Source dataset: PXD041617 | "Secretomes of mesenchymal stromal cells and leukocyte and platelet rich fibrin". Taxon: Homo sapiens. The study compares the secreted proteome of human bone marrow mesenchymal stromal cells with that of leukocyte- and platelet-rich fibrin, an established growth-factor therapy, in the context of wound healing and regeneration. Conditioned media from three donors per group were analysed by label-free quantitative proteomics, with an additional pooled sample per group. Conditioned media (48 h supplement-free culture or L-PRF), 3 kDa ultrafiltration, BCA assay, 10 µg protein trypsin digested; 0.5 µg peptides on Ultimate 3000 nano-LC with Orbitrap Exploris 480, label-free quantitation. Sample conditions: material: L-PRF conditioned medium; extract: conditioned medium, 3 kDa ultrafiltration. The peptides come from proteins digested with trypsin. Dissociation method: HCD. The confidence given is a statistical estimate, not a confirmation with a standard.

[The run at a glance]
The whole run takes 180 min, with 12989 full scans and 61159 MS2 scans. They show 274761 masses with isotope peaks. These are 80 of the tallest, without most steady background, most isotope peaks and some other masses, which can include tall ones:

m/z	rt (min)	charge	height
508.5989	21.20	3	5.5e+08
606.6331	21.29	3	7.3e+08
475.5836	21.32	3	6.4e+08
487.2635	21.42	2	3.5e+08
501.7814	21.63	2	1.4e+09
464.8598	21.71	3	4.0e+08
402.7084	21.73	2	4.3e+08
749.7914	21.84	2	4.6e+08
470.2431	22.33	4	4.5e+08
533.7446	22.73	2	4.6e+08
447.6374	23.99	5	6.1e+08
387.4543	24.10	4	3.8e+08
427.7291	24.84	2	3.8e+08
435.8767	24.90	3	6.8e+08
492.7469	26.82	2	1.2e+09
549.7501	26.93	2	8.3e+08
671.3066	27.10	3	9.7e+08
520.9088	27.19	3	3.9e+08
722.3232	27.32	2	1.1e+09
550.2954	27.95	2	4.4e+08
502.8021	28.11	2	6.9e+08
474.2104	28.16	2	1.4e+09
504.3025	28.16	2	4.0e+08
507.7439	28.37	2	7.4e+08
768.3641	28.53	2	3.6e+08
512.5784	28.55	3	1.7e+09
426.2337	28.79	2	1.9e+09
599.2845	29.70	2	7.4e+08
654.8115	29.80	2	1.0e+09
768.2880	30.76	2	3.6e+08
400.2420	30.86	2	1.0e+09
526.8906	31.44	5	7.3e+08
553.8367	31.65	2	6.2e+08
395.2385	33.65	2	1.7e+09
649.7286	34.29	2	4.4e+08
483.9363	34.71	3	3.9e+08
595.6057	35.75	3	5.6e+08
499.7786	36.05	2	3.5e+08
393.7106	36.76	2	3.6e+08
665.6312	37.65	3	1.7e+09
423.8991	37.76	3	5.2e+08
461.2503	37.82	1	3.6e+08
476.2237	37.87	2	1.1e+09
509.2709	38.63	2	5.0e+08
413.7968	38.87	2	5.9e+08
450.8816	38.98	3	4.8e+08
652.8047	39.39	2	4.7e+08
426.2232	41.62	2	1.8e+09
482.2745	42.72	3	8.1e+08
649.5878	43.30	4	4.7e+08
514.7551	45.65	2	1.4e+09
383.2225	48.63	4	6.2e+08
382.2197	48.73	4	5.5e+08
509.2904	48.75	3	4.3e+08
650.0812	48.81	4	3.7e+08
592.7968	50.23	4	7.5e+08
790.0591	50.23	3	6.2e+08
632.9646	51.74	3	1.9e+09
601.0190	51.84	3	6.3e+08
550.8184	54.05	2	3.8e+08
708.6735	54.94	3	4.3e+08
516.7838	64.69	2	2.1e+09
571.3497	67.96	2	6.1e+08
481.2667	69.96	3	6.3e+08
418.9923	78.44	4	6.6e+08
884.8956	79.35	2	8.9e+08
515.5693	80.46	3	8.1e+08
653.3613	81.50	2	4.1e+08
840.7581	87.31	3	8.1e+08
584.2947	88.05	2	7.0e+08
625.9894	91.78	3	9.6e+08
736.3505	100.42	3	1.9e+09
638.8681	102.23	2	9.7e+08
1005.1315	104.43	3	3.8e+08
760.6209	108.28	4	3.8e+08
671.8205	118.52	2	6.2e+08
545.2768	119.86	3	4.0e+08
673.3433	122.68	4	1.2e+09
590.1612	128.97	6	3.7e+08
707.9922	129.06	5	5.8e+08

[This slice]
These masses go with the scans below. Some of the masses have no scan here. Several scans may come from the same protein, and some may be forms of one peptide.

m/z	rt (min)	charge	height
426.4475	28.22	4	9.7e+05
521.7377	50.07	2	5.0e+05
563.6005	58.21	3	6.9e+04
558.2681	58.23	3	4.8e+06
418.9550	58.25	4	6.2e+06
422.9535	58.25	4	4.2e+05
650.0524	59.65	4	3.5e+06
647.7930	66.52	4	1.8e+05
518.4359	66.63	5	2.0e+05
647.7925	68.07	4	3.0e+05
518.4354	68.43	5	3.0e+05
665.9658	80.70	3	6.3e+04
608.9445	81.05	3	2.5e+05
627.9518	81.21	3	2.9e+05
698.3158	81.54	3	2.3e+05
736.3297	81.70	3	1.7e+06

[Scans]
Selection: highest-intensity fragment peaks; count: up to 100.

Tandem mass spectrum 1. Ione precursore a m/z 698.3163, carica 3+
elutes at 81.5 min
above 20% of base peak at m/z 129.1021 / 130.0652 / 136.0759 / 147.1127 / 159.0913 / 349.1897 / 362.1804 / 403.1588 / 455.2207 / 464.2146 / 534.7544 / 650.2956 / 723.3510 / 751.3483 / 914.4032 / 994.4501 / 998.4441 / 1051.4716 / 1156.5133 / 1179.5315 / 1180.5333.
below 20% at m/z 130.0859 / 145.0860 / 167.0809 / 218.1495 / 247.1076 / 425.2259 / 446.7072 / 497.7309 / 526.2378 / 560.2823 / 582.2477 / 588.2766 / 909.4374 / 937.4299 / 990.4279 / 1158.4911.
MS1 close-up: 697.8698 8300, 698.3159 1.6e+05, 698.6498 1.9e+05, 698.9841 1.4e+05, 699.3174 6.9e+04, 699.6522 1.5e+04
Peptide: PNGRYYWGGQYTWDMAK
Assignment confidence: 99%
Protein: Fibrinogen beta chain (FGB, P02675)
Ions assigned: 129.10 y1-H2O; 130.09 y1-NH3; 136.08 imm. Y; 147.11 y1; 159.09 imm. W; 218.15 y2; 349.19 y3; 403.16 int. TWD; 425.23 b4; 464.21 y4; 497.73 b8^2+; 526.24 b9^2+; 650.30 y5; 723.35 a6; 751.35 b6; 909.44 a7; 914.40 y7; 937.43 b7; 994.45 b8; 998.44 y16^2+; 1051.47 b9; 1156.51 y10; 1179.53 b10; 1180.53 b10 isotope

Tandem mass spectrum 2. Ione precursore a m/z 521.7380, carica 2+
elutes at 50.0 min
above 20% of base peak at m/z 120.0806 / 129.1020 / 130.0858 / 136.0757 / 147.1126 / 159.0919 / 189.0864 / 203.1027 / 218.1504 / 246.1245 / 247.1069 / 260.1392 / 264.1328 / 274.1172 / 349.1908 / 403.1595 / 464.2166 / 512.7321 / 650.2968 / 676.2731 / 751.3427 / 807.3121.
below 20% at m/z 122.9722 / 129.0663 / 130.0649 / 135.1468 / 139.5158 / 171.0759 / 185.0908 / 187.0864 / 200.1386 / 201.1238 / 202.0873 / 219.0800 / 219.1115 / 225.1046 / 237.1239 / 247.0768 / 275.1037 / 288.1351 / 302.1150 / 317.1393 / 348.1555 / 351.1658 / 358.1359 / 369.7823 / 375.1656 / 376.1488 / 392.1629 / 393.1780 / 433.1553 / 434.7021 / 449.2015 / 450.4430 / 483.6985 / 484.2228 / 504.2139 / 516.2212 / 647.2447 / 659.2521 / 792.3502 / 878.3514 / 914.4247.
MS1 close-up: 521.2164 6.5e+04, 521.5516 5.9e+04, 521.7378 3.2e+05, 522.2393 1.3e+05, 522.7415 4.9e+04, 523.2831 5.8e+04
Relative to scan 1, the neutral mass is about 1050.47 Da lighter. Shared peaks include that scan's y1, y2, y3, y4 and y5.
Peptide: QYTWDMAK
Assignment confidence: 99%
Protein: Fibrinogen beta chain (FGB, P02675)
Ions assigned: 129.10 y1-H2O; 130.09 y1-NH3; 136.08 imm. Y; 147.11 y1; 159.09 imm. W; 200.14 y2-H2O; 201.12 y2-NH3; 218.15 y2; 219.08 int. DM-CO; 247.08 int. DM; 260.14 int. TW-CO; 264.13 a2; 274.12 b2-H2O; 275.10 b2-NH3; 288.14 int. TW; 302.12 int. WD; 317.14 y5-NH3^2+; 349.19 y3; 375.17 b3-H2O; 376.15 b3-NH3; 393.18 b3; 403.16 int. TWD; 433.16 int. WDM; 449.20 y7-NH3^2+; 464.22 y4; 512.73 parent-H2O^2+; 650.30 y5; 676.27 b5-H2O; 751.34 y6; 807.31 b6-H2O; 878.35 b7-H2O

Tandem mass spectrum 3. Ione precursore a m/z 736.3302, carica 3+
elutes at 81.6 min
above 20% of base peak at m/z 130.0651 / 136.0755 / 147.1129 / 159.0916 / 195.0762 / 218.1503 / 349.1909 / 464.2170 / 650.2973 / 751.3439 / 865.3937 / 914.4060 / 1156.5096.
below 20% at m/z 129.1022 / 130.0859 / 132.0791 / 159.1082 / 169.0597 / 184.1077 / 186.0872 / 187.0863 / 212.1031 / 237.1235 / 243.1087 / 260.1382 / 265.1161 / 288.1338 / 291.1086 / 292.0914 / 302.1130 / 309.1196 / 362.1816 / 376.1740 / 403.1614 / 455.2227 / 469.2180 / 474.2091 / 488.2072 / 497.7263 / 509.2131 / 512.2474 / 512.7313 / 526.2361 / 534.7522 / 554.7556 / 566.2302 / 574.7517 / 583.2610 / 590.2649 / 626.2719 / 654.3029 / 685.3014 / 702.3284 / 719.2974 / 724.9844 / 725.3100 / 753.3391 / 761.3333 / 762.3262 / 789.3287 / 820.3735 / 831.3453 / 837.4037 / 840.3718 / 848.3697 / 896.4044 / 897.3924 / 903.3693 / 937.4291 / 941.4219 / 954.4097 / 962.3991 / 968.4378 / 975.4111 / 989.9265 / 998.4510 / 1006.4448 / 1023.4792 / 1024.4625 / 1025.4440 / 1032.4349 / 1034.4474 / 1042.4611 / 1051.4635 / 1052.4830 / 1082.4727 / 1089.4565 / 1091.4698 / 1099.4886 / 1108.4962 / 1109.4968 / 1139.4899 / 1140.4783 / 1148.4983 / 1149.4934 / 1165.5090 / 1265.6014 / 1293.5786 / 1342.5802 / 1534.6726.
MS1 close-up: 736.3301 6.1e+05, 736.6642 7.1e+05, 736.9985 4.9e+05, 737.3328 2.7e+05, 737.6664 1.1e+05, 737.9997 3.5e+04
Against scan 1, this peptide measures about 114.04 Da heavier. Recurring here: that scan's y1, y2, y3, y4, y5, y7, y10 and y16^2+. Moved by the same mass, divided by the ion's charge: that scan's b6 to 865.39 (b7 here), b7 to 1051.46 (b8 here), b8 to 1108.50 (b9 here), b8^2+ to 554.76 (b9^2+ here), b9 to 1165.51 (b10 here).
Peptide: NPNGRYYWGGQYTWDMAK
Assignment confidence: 99%
Protein: Fibrinogen beta chain (FGB, P02675)
Ions assigned: 129.10 y1-H2O; 130.09 y1-NH3; 136.08 imm. Y; 147.11 y1; 159.09 imm. W; 184.11 a2; 186.09 int. GQ; 195.08 b2-NH3; 212.10 b2; 218.15 y2; 237.12 int. YT-CO; 243.11 int. GGQ; 260.14 int. TW-CO; 265.12 int. YT; 288.13 int. TW; 302.11 int. WD; 309.12 b3-NH3; 349.19 y3; 376.17 y6^2+; 403.16 int. TWD; 464.22 y4; 512.73 y8-H2O^2+; 526.24 b8^2+; 554.76 b9^2+; 574.75 b10-NH3^2+; 583.26 b10^2+; 650.30 y5; 685.30 b6-NH3; 702.33 b6; 751.34 y6; 753.34 y12^2+; 837.40 a7; 848.37 b7-NH3; 865.39 b7; 896.40 y7-H2O; 897.39 y7-NH3; 914.41 y7; 941.42 y15^2+; 989.93 y16-NH3^2+; 998.45 y16^2+; 1023.48 a8; 1024.46 y8-H2O; 1025.44 y8-NH3; 1034.45 b8-NH3; 1042.46 y8; 1051.46 b8; 1082.47 y9-NH3; 1091.47 b9-NH3; 1099.49 y9; 1108.50 b9; 1109.50 b9 isotope; 1139.49 y10-NH3; 1148.50 b10-NH3; 1149.49 b10-NH3 isotope; 1156.51 y10; 1165.51 b10; 1293.58 b11; 1342.58 y11

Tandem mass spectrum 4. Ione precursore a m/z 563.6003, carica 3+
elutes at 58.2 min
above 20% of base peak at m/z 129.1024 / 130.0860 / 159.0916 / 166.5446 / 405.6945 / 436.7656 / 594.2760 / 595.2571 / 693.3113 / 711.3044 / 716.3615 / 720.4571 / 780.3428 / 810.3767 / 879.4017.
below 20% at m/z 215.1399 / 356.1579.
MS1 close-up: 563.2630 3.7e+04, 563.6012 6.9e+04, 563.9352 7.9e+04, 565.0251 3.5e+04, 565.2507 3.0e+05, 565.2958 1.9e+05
Peptide: KHGTDDGVVWM[+15.9949]NWK
Assignment confidence: 60%
Also possible: KHGTDDGVVWMNW[+15.9949]K (confidence 25%); none of these (confidence 15%)
Protein: Fibrinogen beta chain (FGB, P02675)
Ions assigned (best match): 129.10 y1-H2O; 130.09 y1-NH3; 159.09 imm. W; 356.16 b7^2+; 405.69 b8^2+; 594.28 y4; 711.30 b7; 780.34 y5; 810.38 b8; 879.40 y6

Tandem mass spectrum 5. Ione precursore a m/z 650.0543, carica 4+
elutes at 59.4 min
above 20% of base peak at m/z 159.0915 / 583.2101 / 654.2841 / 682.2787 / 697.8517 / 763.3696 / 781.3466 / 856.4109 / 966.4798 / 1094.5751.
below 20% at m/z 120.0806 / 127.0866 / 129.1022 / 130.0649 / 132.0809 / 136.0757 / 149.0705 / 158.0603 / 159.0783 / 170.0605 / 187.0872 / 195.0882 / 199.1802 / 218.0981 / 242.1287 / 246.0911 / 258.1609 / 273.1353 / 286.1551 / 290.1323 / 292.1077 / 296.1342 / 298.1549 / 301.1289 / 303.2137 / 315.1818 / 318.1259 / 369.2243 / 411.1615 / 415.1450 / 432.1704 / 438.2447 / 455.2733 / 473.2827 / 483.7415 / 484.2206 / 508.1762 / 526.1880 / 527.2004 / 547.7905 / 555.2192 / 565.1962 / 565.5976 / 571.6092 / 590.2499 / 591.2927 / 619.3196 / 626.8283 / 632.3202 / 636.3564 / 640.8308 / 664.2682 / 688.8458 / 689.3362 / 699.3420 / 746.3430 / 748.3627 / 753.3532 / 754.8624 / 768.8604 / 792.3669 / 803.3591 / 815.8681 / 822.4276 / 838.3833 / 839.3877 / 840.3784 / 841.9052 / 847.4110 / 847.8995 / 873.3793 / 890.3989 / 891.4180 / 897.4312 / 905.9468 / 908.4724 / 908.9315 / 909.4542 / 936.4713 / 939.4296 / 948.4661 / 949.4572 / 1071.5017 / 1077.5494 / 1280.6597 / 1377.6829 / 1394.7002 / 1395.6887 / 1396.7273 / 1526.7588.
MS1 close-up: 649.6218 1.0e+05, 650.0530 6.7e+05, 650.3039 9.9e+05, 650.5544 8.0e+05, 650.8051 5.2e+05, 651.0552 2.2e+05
Peptide: HGTDDGVVWMNWKGSWYSM[+57.0215]RK
Assignment confidence: 65%
Also possible: none of these (confidence 35%)
Protein: Fibrinogen beta chain (FGB, P02675), if the peptide is right
Ions assigned: 129.10 y1-H2O; 136.08 imm. Y; 159.09 imm. W; 195.09 b2; 292.11 b6^2+; 296.13 b3; 303.21 y2; 411.16 b4; 432.17 int. WMN; 484.22 b9^2+; 508.18 b5-H2O; 526.19 b5; 555.22 a6; 565.20 b6-H2O; 583.21 b6; 591.29 y9-H2O^2+; 654.28 a7; 664.27 b7-H2O; 682.28 b7; 753.35 a8; 781.35 b8; 908.93 y13^2+; 949.46 y14-H2O^2+; 1071.50 y8

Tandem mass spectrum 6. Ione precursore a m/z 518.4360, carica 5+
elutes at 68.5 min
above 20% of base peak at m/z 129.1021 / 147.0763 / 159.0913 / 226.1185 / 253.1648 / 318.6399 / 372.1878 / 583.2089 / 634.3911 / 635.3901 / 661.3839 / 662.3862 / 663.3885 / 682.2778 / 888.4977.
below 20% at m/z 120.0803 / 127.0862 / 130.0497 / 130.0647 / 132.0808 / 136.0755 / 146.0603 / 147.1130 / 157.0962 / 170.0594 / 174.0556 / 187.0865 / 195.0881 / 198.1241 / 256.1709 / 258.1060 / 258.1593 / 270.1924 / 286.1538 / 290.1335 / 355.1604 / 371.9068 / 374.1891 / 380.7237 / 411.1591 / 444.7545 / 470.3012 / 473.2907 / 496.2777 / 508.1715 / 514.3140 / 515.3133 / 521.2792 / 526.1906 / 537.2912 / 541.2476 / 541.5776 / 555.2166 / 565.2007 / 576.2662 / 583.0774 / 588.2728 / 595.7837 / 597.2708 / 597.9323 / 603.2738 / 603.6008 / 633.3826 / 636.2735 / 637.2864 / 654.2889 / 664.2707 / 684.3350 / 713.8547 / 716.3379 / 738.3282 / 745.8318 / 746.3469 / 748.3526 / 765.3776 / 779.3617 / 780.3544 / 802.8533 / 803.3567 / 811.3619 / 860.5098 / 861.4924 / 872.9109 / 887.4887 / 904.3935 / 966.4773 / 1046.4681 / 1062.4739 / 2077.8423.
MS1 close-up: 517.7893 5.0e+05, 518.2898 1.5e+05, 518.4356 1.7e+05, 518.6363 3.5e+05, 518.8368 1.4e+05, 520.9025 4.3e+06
Peptide: HGTDDGVVWMNWKGSW[+31.9898]YSM[+15.9949]RK
Assignment confidence: 70%
Also possible: HGTDDGVVWM[+15.9949]NWKGSW[+31.9898]YSMRK (confidence 10%); none of these (confidence 20%)
Protein: Fibrinogen beta chain (FGB, P02675), if the peptide is right
Ions assigned (best match): 129.10 y1-H2O; 136.08 imm. Y; 147.11 y1; 159.09 imm. W; 195.09 b2; 411.16 b4; 508.17 b5-H2O; 526.19 b5; 537.29 y4; 541.25 y12^3+; 541.58 y12^3+ isotope; 555.22 a6; 565.20 b6-H2O; 583.21 b6; 595.78 y9^2+; 603.27 y13^3+; 664.27 b7-H2O; 682.28 b7; 745.83 y11^2+; 779.36 y12-CH4SO^2+; 802.85 y12-NH3^2+; 803.36 y12-NH3^2+ isotope; 811.36 y12^2+; 904.39 y13^2+; 1062.47 y8

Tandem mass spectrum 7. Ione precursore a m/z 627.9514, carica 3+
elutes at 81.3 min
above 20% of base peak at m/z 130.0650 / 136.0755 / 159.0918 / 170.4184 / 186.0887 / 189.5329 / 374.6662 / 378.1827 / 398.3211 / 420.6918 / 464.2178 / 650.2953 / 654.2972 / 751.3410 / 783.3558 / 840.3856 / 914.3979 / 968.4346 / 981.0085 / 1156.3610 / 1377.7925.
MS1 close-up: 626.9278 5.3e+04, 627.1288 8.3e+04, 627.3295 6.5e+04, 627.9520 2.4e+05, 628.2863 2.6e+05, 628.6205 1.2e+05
Relative to scan 1, the neutral mass is about 211.09 Da lighter. The peaks in common include that scan's y4, y5 and y7. Shifted by that mass, divided by the ion's charge: that scan's b8 to 783.36 (b6 here), b9^2+ to 420.69 (b7^2+ here), b10 to 968.43 (b8 here).
Peptide: GRYYWGGQYTWDMAK
Assignment confidence: 90%
Protein: Fibrinogen beta chain (FGB, P02675)
Ions assigned: 136.08 imm. Y; 159.09 imm. W; 186.09 int. GQ; 420.69 b7^2+; 464.22 y4; 650.30 y5; 751.34 y6; 783.36 b6; 914.40 y7; 968.43 b8

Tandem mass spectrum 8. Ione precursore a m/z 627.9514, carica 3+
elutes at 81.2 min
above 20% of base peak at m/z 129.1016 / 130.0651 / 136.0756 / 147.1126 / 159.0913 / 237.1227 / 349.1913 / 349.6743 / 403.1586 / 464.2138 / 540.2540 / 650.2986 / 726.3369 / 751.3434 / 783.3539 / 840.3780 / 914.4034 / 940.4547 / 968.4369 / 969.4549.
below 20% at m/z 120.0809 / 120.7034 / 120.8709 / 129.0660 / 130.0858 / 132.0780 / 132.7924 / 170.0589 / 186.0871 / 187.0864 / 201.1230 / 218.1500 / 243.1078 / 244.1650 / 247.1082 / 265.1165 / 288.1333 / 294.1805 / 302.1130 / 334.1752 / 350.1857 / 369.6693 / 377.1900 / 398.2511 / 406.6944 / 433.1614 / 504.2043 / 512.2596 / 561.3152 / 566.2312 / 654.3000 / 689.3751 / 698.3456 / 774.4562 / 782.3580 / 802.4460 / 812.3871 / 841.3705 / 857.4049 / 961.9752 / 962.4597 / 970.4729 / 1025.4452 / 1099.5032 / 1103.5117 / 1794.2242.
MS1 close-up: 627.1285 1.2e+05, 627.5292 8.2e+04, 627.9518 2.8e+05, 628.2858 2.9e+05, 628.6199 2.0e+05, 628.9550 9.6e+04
Same precursor as scan 7 and at about the same time. Recurring here: that scan's b6, b8, y4, y5, y6 and y7.
Peptide: GRYYWGGQYTWDMAK
Assignment confidence: 99%
Protein: Fibrinogen beta chain (FGB, P02675)
Ions assigned: 129.10 y1-H2O; 130.09 y1-NH3; 136.08 imm. Y; 147.11 y1; 159.09 imm. W; 186.09 int. GQ; 201.12 y2-NH3; 218.15 y2; 237.12 int. YT-CO; 243.11 int. GGQ; 247.11 int. YT-H2O; 265.12 int. YT; 288.13 int. TW; 302.11 int. WD; 349.19 y3; 377.19 b3; 403.16 int. TWD; 464.21 y4; 512.26 a4; 540.25 b4; 650.30 y5; 726.34 b5; 751.34 y6; 783.35 b6; 812.39 a7; 840.38 b7; 914.40 y7; 968.44 b8; 1025.45 y8-NH3; 1099.50 y9

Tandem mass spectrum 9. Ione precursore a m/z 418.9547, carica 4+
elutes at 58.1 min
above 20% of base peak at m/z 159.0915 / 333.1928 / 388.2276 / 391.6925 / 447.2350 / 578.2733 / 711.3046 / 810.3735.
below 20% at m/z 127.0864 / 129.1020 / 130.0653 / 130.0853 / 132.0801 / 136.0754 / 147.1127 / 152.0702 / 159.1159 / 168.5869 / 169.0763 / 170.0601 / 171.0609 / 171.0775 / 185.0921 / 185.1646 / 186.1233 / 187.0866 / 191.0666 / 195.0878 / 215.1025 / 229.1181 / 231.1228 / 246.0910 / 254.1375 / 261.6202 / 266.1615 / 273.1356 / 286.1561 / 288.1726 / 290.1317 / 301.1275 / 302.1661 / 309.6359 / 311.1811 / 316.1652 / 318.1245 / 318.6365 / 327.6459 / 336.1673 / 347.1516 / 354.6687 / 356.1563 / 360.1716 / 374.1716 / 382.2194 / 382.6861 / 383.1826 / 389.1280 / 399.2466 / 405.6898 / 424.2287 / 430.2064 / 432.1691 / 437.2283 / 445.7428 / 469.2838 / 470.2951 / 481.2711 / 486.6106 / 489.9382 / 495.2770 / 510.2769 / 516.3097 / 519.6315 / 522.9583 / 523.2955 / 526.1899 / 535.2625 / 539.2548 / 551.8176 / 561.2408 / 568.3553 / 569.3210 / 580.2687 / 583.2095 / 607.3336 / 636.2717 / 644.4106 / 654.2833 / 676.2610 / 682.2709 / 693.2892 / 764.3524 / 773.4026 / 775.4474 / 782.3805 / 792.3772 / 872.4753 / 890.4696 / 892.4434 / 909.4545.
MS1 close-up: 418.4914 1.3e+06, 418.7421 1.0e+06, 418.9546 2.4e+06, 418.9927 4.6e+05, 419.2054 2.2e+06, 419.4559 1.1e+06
Peptide: KHGTDDGVVWMNWK
Assignment confidence: 99%
Protein: Fibrinogen beta chain (FGB, P02675)
Ions assigned: 129.10 y1-H2O; 130.09 y1-NH3; 147.11 y1; 159.09 imm. W; 195.09 int. HG; 246.09 int. MN; 261.62 b5-NH3^2+; 266.16 b2; 273.14 int. NW-CO; 286.16 int. VW; 290.13 int. WM-CO; 301.13 int. NW; 316.17 y2-NH3; 318.12 int. WM; 318.64 b6-H2O^2+; 327.65 b6^2+; 333.19 y2; 347.15 b7-H2O^2+; 356.16 b7^2+; 374.17 y5-NH3^2+; 382.69 y5^2+; 389.13 int. GTDD; 405.69 b8^2+; 424.23 b4; 430.21 y3-NH3; 432.17 int. WMN; 447.24 y3; 539.25 b5; 578.27 y4; 636.27 b6-H2O; 654.28 b6; 693.29 b7-H2O; 711.30 b7; 764.35 y5; 782.38 a8; 810.37 b8

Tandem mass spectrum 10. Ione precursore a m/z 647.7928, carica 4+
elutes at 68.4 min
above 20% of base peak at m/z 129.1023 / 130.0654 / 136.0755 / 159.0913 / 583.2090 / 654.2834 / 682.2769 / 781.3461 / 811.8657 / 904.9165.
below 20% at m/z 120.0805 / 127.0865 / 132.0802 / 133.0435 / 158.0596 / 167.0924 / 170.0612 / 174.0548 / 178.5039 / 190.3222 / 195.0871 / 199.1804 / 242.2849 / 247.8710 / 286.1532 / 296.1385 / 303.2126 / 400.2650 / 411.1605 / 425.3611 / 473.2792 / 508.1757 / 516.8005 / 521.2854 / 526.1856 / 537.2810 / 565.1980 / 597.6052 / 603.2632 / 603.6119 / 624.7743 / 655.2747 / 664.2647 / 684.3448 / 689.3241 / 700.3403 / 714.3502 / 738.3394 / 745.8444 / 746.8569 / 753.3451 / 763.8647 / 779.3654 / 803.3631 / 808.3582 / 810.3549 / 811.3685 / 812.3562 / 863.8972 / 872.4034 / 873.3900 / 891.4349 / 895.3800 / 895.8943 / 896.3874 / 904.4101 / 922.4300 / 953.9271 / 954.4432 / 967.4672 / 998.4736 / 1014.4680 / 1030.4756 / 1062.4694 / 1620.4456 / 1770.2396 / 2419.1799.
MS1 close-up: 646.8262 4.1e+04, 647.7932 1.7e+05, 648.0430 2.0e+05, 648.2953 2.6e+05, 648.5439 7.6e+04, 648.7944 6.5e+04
Peptide: HGTDDGVVWMNWKGSW[+31.9898]YSM[+15.9949]RK
Assignment confidence: 40%
Also possible: HGTDDGVVWMNW[+31.9898]KGSWYSM[+15.9949]RK (confidence 35%); HGTDDGVVWMNW[+31.9898]KGSW[+15.9949]YSMRK (confidence 5%); none of these (confidence 20%)
Protein: Fibrinogen beta chain (FGB, P02675)
Ions assigned (best match): 129.10 y1-H2O; 136.08 imm. Y; 159.09 imm. W; 167.09 a2; 195.09 b2; 286.15 int. VW; 296.14 b3; 303.21 y2; 411.16 b4; 473.28 y4-CH4SO; 508.18 b5-H2O; 526.19 b5; 537.28 y4; 565.20 b6-H2O; 583.21 b6; 603.26 y13^3+; 654.28 a7; 664.26 b7-H2O; 682.28 b7; 700.34 y5; 745.84 y11^2+; 753.35 a8; 779.37 y12-CH4SO^2+; 781.35 b8; 811.37 y12^2+; 872.40 y13-CH4SO^2+; 895.89 y13-NH3^2+; 904.41 y13^2+; 904.92 y13^2+ isotope; 953.93 y14^2+; 1062.47 y8

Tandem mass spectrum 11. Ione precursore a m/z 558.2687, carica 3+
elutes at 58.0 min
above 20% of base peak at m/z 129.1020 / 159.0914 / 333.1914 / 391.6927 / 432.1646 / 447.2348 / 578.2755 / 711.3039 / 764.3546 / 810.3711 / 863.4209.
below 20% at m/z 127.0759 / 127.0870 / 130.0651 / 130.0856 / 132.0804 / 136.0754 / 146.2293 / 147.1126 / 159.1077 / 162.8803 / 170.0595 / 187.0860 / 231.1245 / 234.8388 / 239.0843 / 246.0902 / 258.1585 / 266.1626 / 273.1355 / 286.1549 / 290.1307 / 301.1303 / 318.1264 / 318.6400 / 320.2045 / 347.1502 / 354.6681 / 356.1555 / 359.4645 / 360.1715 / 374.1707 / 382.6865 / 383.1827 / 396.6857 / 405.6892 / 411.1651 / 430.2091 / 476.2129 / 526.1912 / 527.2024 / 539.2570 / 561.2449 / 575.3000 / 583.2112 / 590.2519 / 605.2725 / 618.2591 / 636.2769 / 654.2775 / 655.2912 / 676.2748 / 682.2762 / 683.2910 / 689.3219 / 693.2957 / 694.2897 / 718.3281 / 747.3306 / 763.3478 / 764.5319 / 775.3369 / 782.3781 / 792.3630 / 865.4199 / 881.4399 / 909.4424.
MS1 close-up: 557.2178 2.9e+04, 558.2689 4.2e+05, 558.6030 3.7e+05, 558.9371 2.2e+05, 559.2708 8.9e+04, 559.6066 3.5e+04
The same neutral mass as scan 9, at another charge and at about the same time. Recurring here: scan 9's b7^2+, b8, b8^2+, y1, y2, y3, y4 and y5.
Peptide: KHGTDDGVVWMNWK
Assignment confidence: 99%
Protein: Fibrinogen beta chain (FGB, P02675)
Ions assigned: 129.10 y1-H2O; 130.09 y1-NH3; 147.11 y1; 159.09 imm. W; 246.09 int. MN; 258.16 int. VW-CO; 266.16 b2; 273.14 int. NW-CO; 286.15 int. VW; 290.13 int. WM-CO; 301.13 int. NW; 318.13 int. WM; 318.64 b6-H2O^2+; 333.19 y2; 347.15 b7-H2O^2+; 356.16 b7^2+; 374.17 y5-NH3^2+; 396.69 b8-H2O^2+; 405.69 b8^2+; 411.17 int. HGTD; 430.21 y3-NH3; 447.23 y3; 539.26 b5; 561.24 y4-NH3; 578.28 y4; 605.27 b11-NH3^2+; 636.28 b6-H2O; 654.28 b6; 693.30 b7-H2O; 711.30 b7; 747.33 y5-NH3; 764.35 y5; 782.38 a8; 792.36 b8-H2O; 810.37 b8; 863.42 y6; 909.44 b9

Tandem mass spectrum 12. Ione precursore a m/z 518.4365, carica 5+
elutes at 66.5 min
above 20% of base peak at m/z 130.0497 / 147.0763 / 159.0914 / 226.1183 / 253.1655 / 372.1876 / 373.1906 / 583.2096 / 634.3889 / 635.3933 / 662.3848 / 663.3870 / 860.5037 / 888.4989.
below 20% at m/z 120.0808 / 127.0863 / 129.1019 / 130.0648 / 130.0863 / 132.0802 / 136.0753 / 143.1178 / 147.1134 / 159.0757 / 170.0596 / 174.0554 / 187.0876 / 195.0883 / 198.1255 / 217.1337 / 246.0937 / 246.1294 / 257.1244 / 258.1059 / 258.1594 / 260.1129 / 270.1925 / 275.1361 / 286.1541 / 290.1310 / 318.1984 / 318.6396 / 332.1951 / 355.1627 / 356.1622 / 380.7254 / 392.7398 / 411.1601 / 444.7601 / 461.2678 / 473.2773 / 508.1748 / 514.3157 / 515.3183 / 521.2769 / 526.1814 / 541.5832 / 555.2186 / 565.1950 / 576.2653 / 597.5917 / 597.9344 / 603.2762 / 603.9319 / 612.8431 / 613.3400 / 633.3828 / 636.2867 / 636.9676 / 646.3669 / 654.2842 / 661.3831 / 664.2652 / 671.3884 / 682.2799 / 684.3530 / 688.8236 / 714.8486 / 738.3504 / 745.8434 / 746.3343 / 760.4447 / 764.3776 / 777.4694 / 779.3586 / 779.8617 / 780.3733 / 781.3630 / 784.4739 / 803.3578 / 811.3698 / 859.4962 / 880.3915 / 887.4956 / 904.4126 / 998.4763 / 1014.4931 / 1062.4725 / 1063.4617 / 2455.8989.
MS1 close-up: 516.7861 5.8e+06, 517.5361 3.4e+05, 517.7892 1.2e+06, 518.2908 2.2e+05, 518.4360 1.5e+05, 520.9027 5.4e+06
Peptide: HGTDDGVVWMNWKGSW[+31.9898]YSM[+15.9949]RK
Assignment confidence: 70%
Also possible: HGTDDGVVWMNW[+15.9949]KGSW[+31.9898]YSMRK (confidence 10%); none of these (confidence 20%)
Protein: Fibrinogen beta chain (FGB, P02675), if the peptide is right
Ions assigned (best match): 129.10 y1-H2O; 130.09 y1-NH3; 136.08 imm. Y; 147.11 y1; 159.09 imm. W; 195.09 b2; 411.16 b4; 508.17 b5-H2O; 526.18 b5; 555.22 a6; 565.20 b6-H2O; 583.21 b6; 603.28 y13^3+; 636.29 y14^3+; 654.28 a7; 664.27 b7-H2O; 682.28 b7; 688.82 y10^2+; 745.84 y11^2+; 781.36 b8; 811.37 y12^2+; 904.41 y13^2+; 998.48 y8-CH4SO; 1062.47 y8

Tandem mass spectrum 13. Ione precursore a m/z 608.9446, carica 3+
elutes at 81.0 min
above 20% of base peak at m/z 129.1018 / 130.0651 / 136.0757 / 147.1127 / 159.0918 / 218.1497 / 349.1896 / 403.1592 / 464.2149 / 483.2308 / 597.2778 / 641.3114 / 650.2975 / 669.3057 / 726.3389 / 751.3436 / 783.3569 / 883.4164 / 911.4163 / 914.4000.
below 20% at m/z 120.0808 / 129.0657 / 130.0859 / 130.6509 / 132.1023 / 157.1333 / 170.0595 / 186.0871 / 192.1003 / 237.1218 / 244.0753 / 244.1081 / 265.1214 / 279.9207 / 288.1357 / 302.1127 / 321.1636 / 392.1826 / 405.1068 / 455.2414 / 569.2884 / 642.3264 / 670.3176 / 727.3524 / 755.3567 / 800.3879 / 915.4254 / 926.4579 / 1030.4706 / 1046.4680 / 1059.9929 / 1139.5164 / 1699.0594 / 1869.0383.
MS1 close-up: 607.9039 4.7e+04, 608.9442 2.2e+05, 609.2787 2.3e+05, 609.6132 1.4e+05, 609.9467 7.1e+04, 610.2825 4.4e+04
Against scan 7, the neutral mass is about 57.02 Da lighter. Recurring here: that scan's y4, y5, y6 and y7. Shifted by that mass, divided by the ion's charge: scan 7's b6 to 726.34 (b5 here), b7^2+ to 392.18 (b6^2+ here), b8 to 911.42 (b7 here).
Peptide: RYYWGGQYTWDMAK
Assignment confidence: 99%
Protein: Fibrinogen beta chain (FGB, P02675)
Ions assigned: 129.10 y1-H2O; 130.09 y1-NH3; 136.08 imm. Y; 147.11 y1; 159.09 imm. W; 186.09 int. GQ; 218.15 y2; 244.11 int. WG; 288.14 int. TW; 302.11 int. WD; 349.19 y3; 392.18 b6^2+; 403.16 int. TWD; 455.24 a3; 464.21 y4; 483.23 b3; 650.30 y5; 669.31 b4; 726.34 b5; 751.34 y6; 755.36 a6; 783.36 b6; 883.42 a7; 911.42 b7; 914.40 y7

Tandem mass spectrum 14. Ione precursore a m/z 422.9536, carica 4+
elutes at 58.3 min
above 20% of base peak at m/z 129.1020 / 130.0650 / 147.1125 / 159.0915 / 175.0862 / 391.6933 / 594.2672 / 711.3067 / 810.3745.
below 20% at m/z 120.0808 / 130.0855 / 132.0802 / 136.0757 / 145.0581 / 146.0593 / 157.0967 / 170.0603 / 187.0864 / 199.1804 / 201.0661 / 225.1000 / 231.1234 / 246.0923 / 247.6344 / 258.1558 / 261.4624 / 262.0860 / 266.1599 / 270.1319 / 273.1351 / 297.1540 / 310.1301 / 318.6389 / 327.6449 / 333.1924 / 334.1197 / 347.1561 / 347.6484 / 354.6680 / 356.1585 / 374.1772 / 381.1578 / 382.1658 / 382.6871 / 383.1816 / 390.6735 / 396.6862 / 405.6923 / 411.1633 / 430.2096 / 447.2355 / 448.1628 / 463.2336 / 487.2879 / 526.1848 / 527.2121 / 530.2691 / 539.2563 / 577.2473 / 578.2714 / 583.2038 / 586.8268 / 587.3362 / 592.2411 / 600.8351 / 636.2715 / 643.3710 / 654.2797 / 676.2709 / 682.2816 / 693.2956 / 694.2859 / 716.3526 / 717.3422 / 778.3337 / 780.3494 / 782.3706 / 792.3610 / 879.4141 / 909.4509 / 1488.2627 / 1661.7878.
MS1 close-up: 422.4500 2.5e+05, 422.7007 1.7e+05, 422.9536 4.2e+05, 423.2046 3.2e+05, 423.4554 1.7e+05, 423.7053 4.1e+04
Compared with scan 9, the neutral mass is about 16.00 Da heavier. The peaks in common include that scan's b6^2+, b7, b7^2+, b8, b8^2+, y1, y2 and y3. Shifted by that mass, divided by the ion's charge: scan 9's y4 to 594.27, y5 to 780.35, y5^2+ to 390.67.
Peptide: KHGTDDGVVWM[+15.9949]NWK
Assignment confidence: 98%
Protein: Fibrinogen beta chain (FGB, P02675)
Ions assigned: 129.10 y1-H2O; 130.09 y1-NH3; 147.11 y1; 157.10 int. GV; 159.09 imm. W; 262.09 int. M[+15.9949]N; 266.16 b2; 270.13 b5^2+; 318.64 b6-H2O^2+; 327.64 b6^2+; 333.19 y2; 334.12 int. WM[+15.9949]; 347.16 b7-H2O^2+; 347.65 b7-NH3^2+; 356.16 b7^2+; 382.17 y5-NH3^2+; 390.67 y5^2+; 396.69 b8-H2O^2+; 405.69 b8^2+; 411.16 int. HGTD; 430.21 y3-NH3; 447.24 y3; 448.16 int. WM[+15.9949]N; 530.27 y4-CH4SO; 539.26 b5; 577.25 y4-NH3; 594.27 y4; 636.27 b6-H2O; 654.28 b6; 693.30 b7-H2O; 694.29 b7-NH3; 711.31 b7; 716.35 y5-CH4SO; 780.35 y5; 792.36 b8-H2O; 810.37 b8; 879.41 y6; 909.45 b9

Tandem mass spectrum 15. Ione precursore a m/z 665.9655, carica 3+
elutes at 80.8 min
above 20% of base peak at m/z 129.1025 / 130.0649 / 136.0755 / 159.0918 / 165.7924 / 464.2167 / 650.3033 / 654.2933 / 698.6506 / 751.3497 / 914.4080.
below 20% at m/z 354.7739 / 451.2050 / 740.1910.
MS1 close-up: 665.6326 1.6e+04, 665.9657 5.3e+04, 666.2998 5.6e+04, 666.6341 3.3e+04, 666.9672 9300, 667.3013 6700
Against scan 1, the neutral mass is about 97.05 Da lighter. The peaks in common include scan 1's y4, y5 and y7. Shifted by that mass: that scan's b6 to 654.29 (b5 here).
Peptide: NGRYYWGGQYTWDMAK
Assignment confidence: 90%
Protein: Fibrinogen beta chain (FGB, P02675)
Ions assigned: 129.10 y1-H2O; 136.08 imm. Y; 159.09 imm. W; 464.22 y4; 650.30 y5; 654.29 b5; 751.35 y6; 914.41 y7

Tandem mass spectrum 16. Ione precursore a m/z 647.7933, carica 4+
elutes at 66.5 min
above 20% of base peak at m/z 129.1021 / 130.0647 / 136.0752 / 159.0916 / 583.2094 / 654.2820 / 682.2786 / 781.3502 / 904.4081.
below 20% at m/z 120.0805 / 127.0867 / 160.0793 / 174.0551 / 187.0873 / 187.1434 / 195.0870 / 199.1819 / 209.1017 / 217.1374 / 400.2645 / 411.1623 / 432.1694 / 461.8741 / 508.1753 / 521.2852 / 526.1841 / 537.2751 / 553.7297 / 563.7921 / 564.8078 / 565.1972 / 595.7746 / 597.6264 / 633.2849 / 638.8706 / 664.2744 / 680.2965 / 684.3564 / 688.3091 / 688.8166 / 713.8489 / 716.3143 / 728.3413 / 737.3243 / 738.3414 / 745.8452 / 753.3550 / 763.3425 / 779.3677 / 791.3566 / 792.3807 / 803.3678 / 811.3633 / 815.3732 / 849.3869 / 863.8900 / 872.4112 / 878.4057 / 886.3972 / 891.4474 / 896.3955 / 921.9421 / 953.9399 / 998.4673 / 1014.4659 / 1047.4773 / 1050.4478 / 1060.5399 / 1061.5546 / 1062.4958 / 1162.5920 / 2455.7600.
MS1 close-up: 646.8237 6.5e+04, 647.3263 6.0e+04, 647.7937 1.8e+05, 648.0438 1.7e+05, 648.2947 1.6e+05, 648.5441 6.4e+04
Peptide: HGTDDGVVWMNW[+15.9949]KGSW[+31.9898]YSMRK
Assignment confidence: 55%
Also possible: HGTDDGVVWMNWKGSW[+31.9898]YSM[+15.9949]RK (confidence 25%); HGTDDGVVWMNW[+31.9898]KGSWYSM[+15.9949]RK (confidence 5%); none of these (confidence 15%)
Protein: Fibrinogen beta chain (FGB, P02675)
Ions assigned (best match): 129.10 y1-H2O; 136.08 imm. Y; 159.09 imm. W; 195.09 b2; 411.16 b4; 432.17 int. WMN; 508.18 b5-H2O; 521.29 y4; 526.18 b5; 565.20 b6-H2O; 583.21 b6; 654.28 a7; 664.27 b7-H2O; 682.28 b7; 684.36 y5; 688.82 y10^2+; 737.32 y11-NH3^2+; 745.85 y11^2+; 753.36 a8; 763.34 b8-H2O; 781.35 b8; 791.36 b14-H2O^2+; 811.36 y12^2+; 904.41 y13^2+; 953.94 y14^2+

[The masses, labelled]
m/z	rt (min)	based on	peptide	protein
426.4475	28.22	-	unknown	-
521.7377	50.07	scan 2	QYTWDMAK	FGB
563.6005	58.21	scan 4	KHGTDDGVVWM[+15.9949]NWK (site uncertain)	FGB
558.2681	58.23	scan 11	KHGTDDGVVWMNWK	FGB
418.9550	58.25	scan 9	KHGTDDGVVWMNWK	FGB
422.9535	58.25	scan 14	KHGTDDGVVWM[+15.9949]NWK	FGB
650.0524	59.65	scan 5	HGTDDGVVWMNWKGSWYSM[+57.0215]RK (uncertain)	FGB, if the peptide is right
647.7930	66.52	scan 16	HGTDDGVVWMNW[+15.9949]KGSW[+31.9898]YSMRK (site uncertain)	FGB
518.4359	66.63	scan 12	HGTDDGVVWMNWKGSW[+31.9898]YSM[+15.9949]RK (uncertain)	FGB, if the peptide is right
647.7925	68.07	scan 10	HGTDDGVVWMNWKGSW[+31.9898]YSM[+15.9949]RK (site uncertain)	FGB
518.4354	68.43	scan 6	HGTDDGVVWMNWKGSW[+31.9898]YSM[+15.9949]RK (uncertain)	FGB, if the peptide is right
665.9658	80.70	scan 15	NGRYYWGGQYTWDMAK	FGB
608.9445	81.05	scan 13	RYYWGGQYTWDMAK	FGB
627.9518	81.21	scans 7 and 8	GRYYWGGQYTWDMAK	FGB
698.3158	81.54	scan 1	PNGRYYWGGQYTWDMAK	FGB
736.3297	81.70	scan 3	NPNGRYYWGGQYTWDMAK	FGB

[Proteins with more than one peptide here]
- Scans 1, 2, 3, 4, 7, 8, 9, 10, 11, 13, 14, 15 and 16: 8 peptides of Fibrinogen beta chain (FGB, P02675). These scans cover residues 441-479 of its 491 residues. Scans 5, 6 and 12 may belong here too.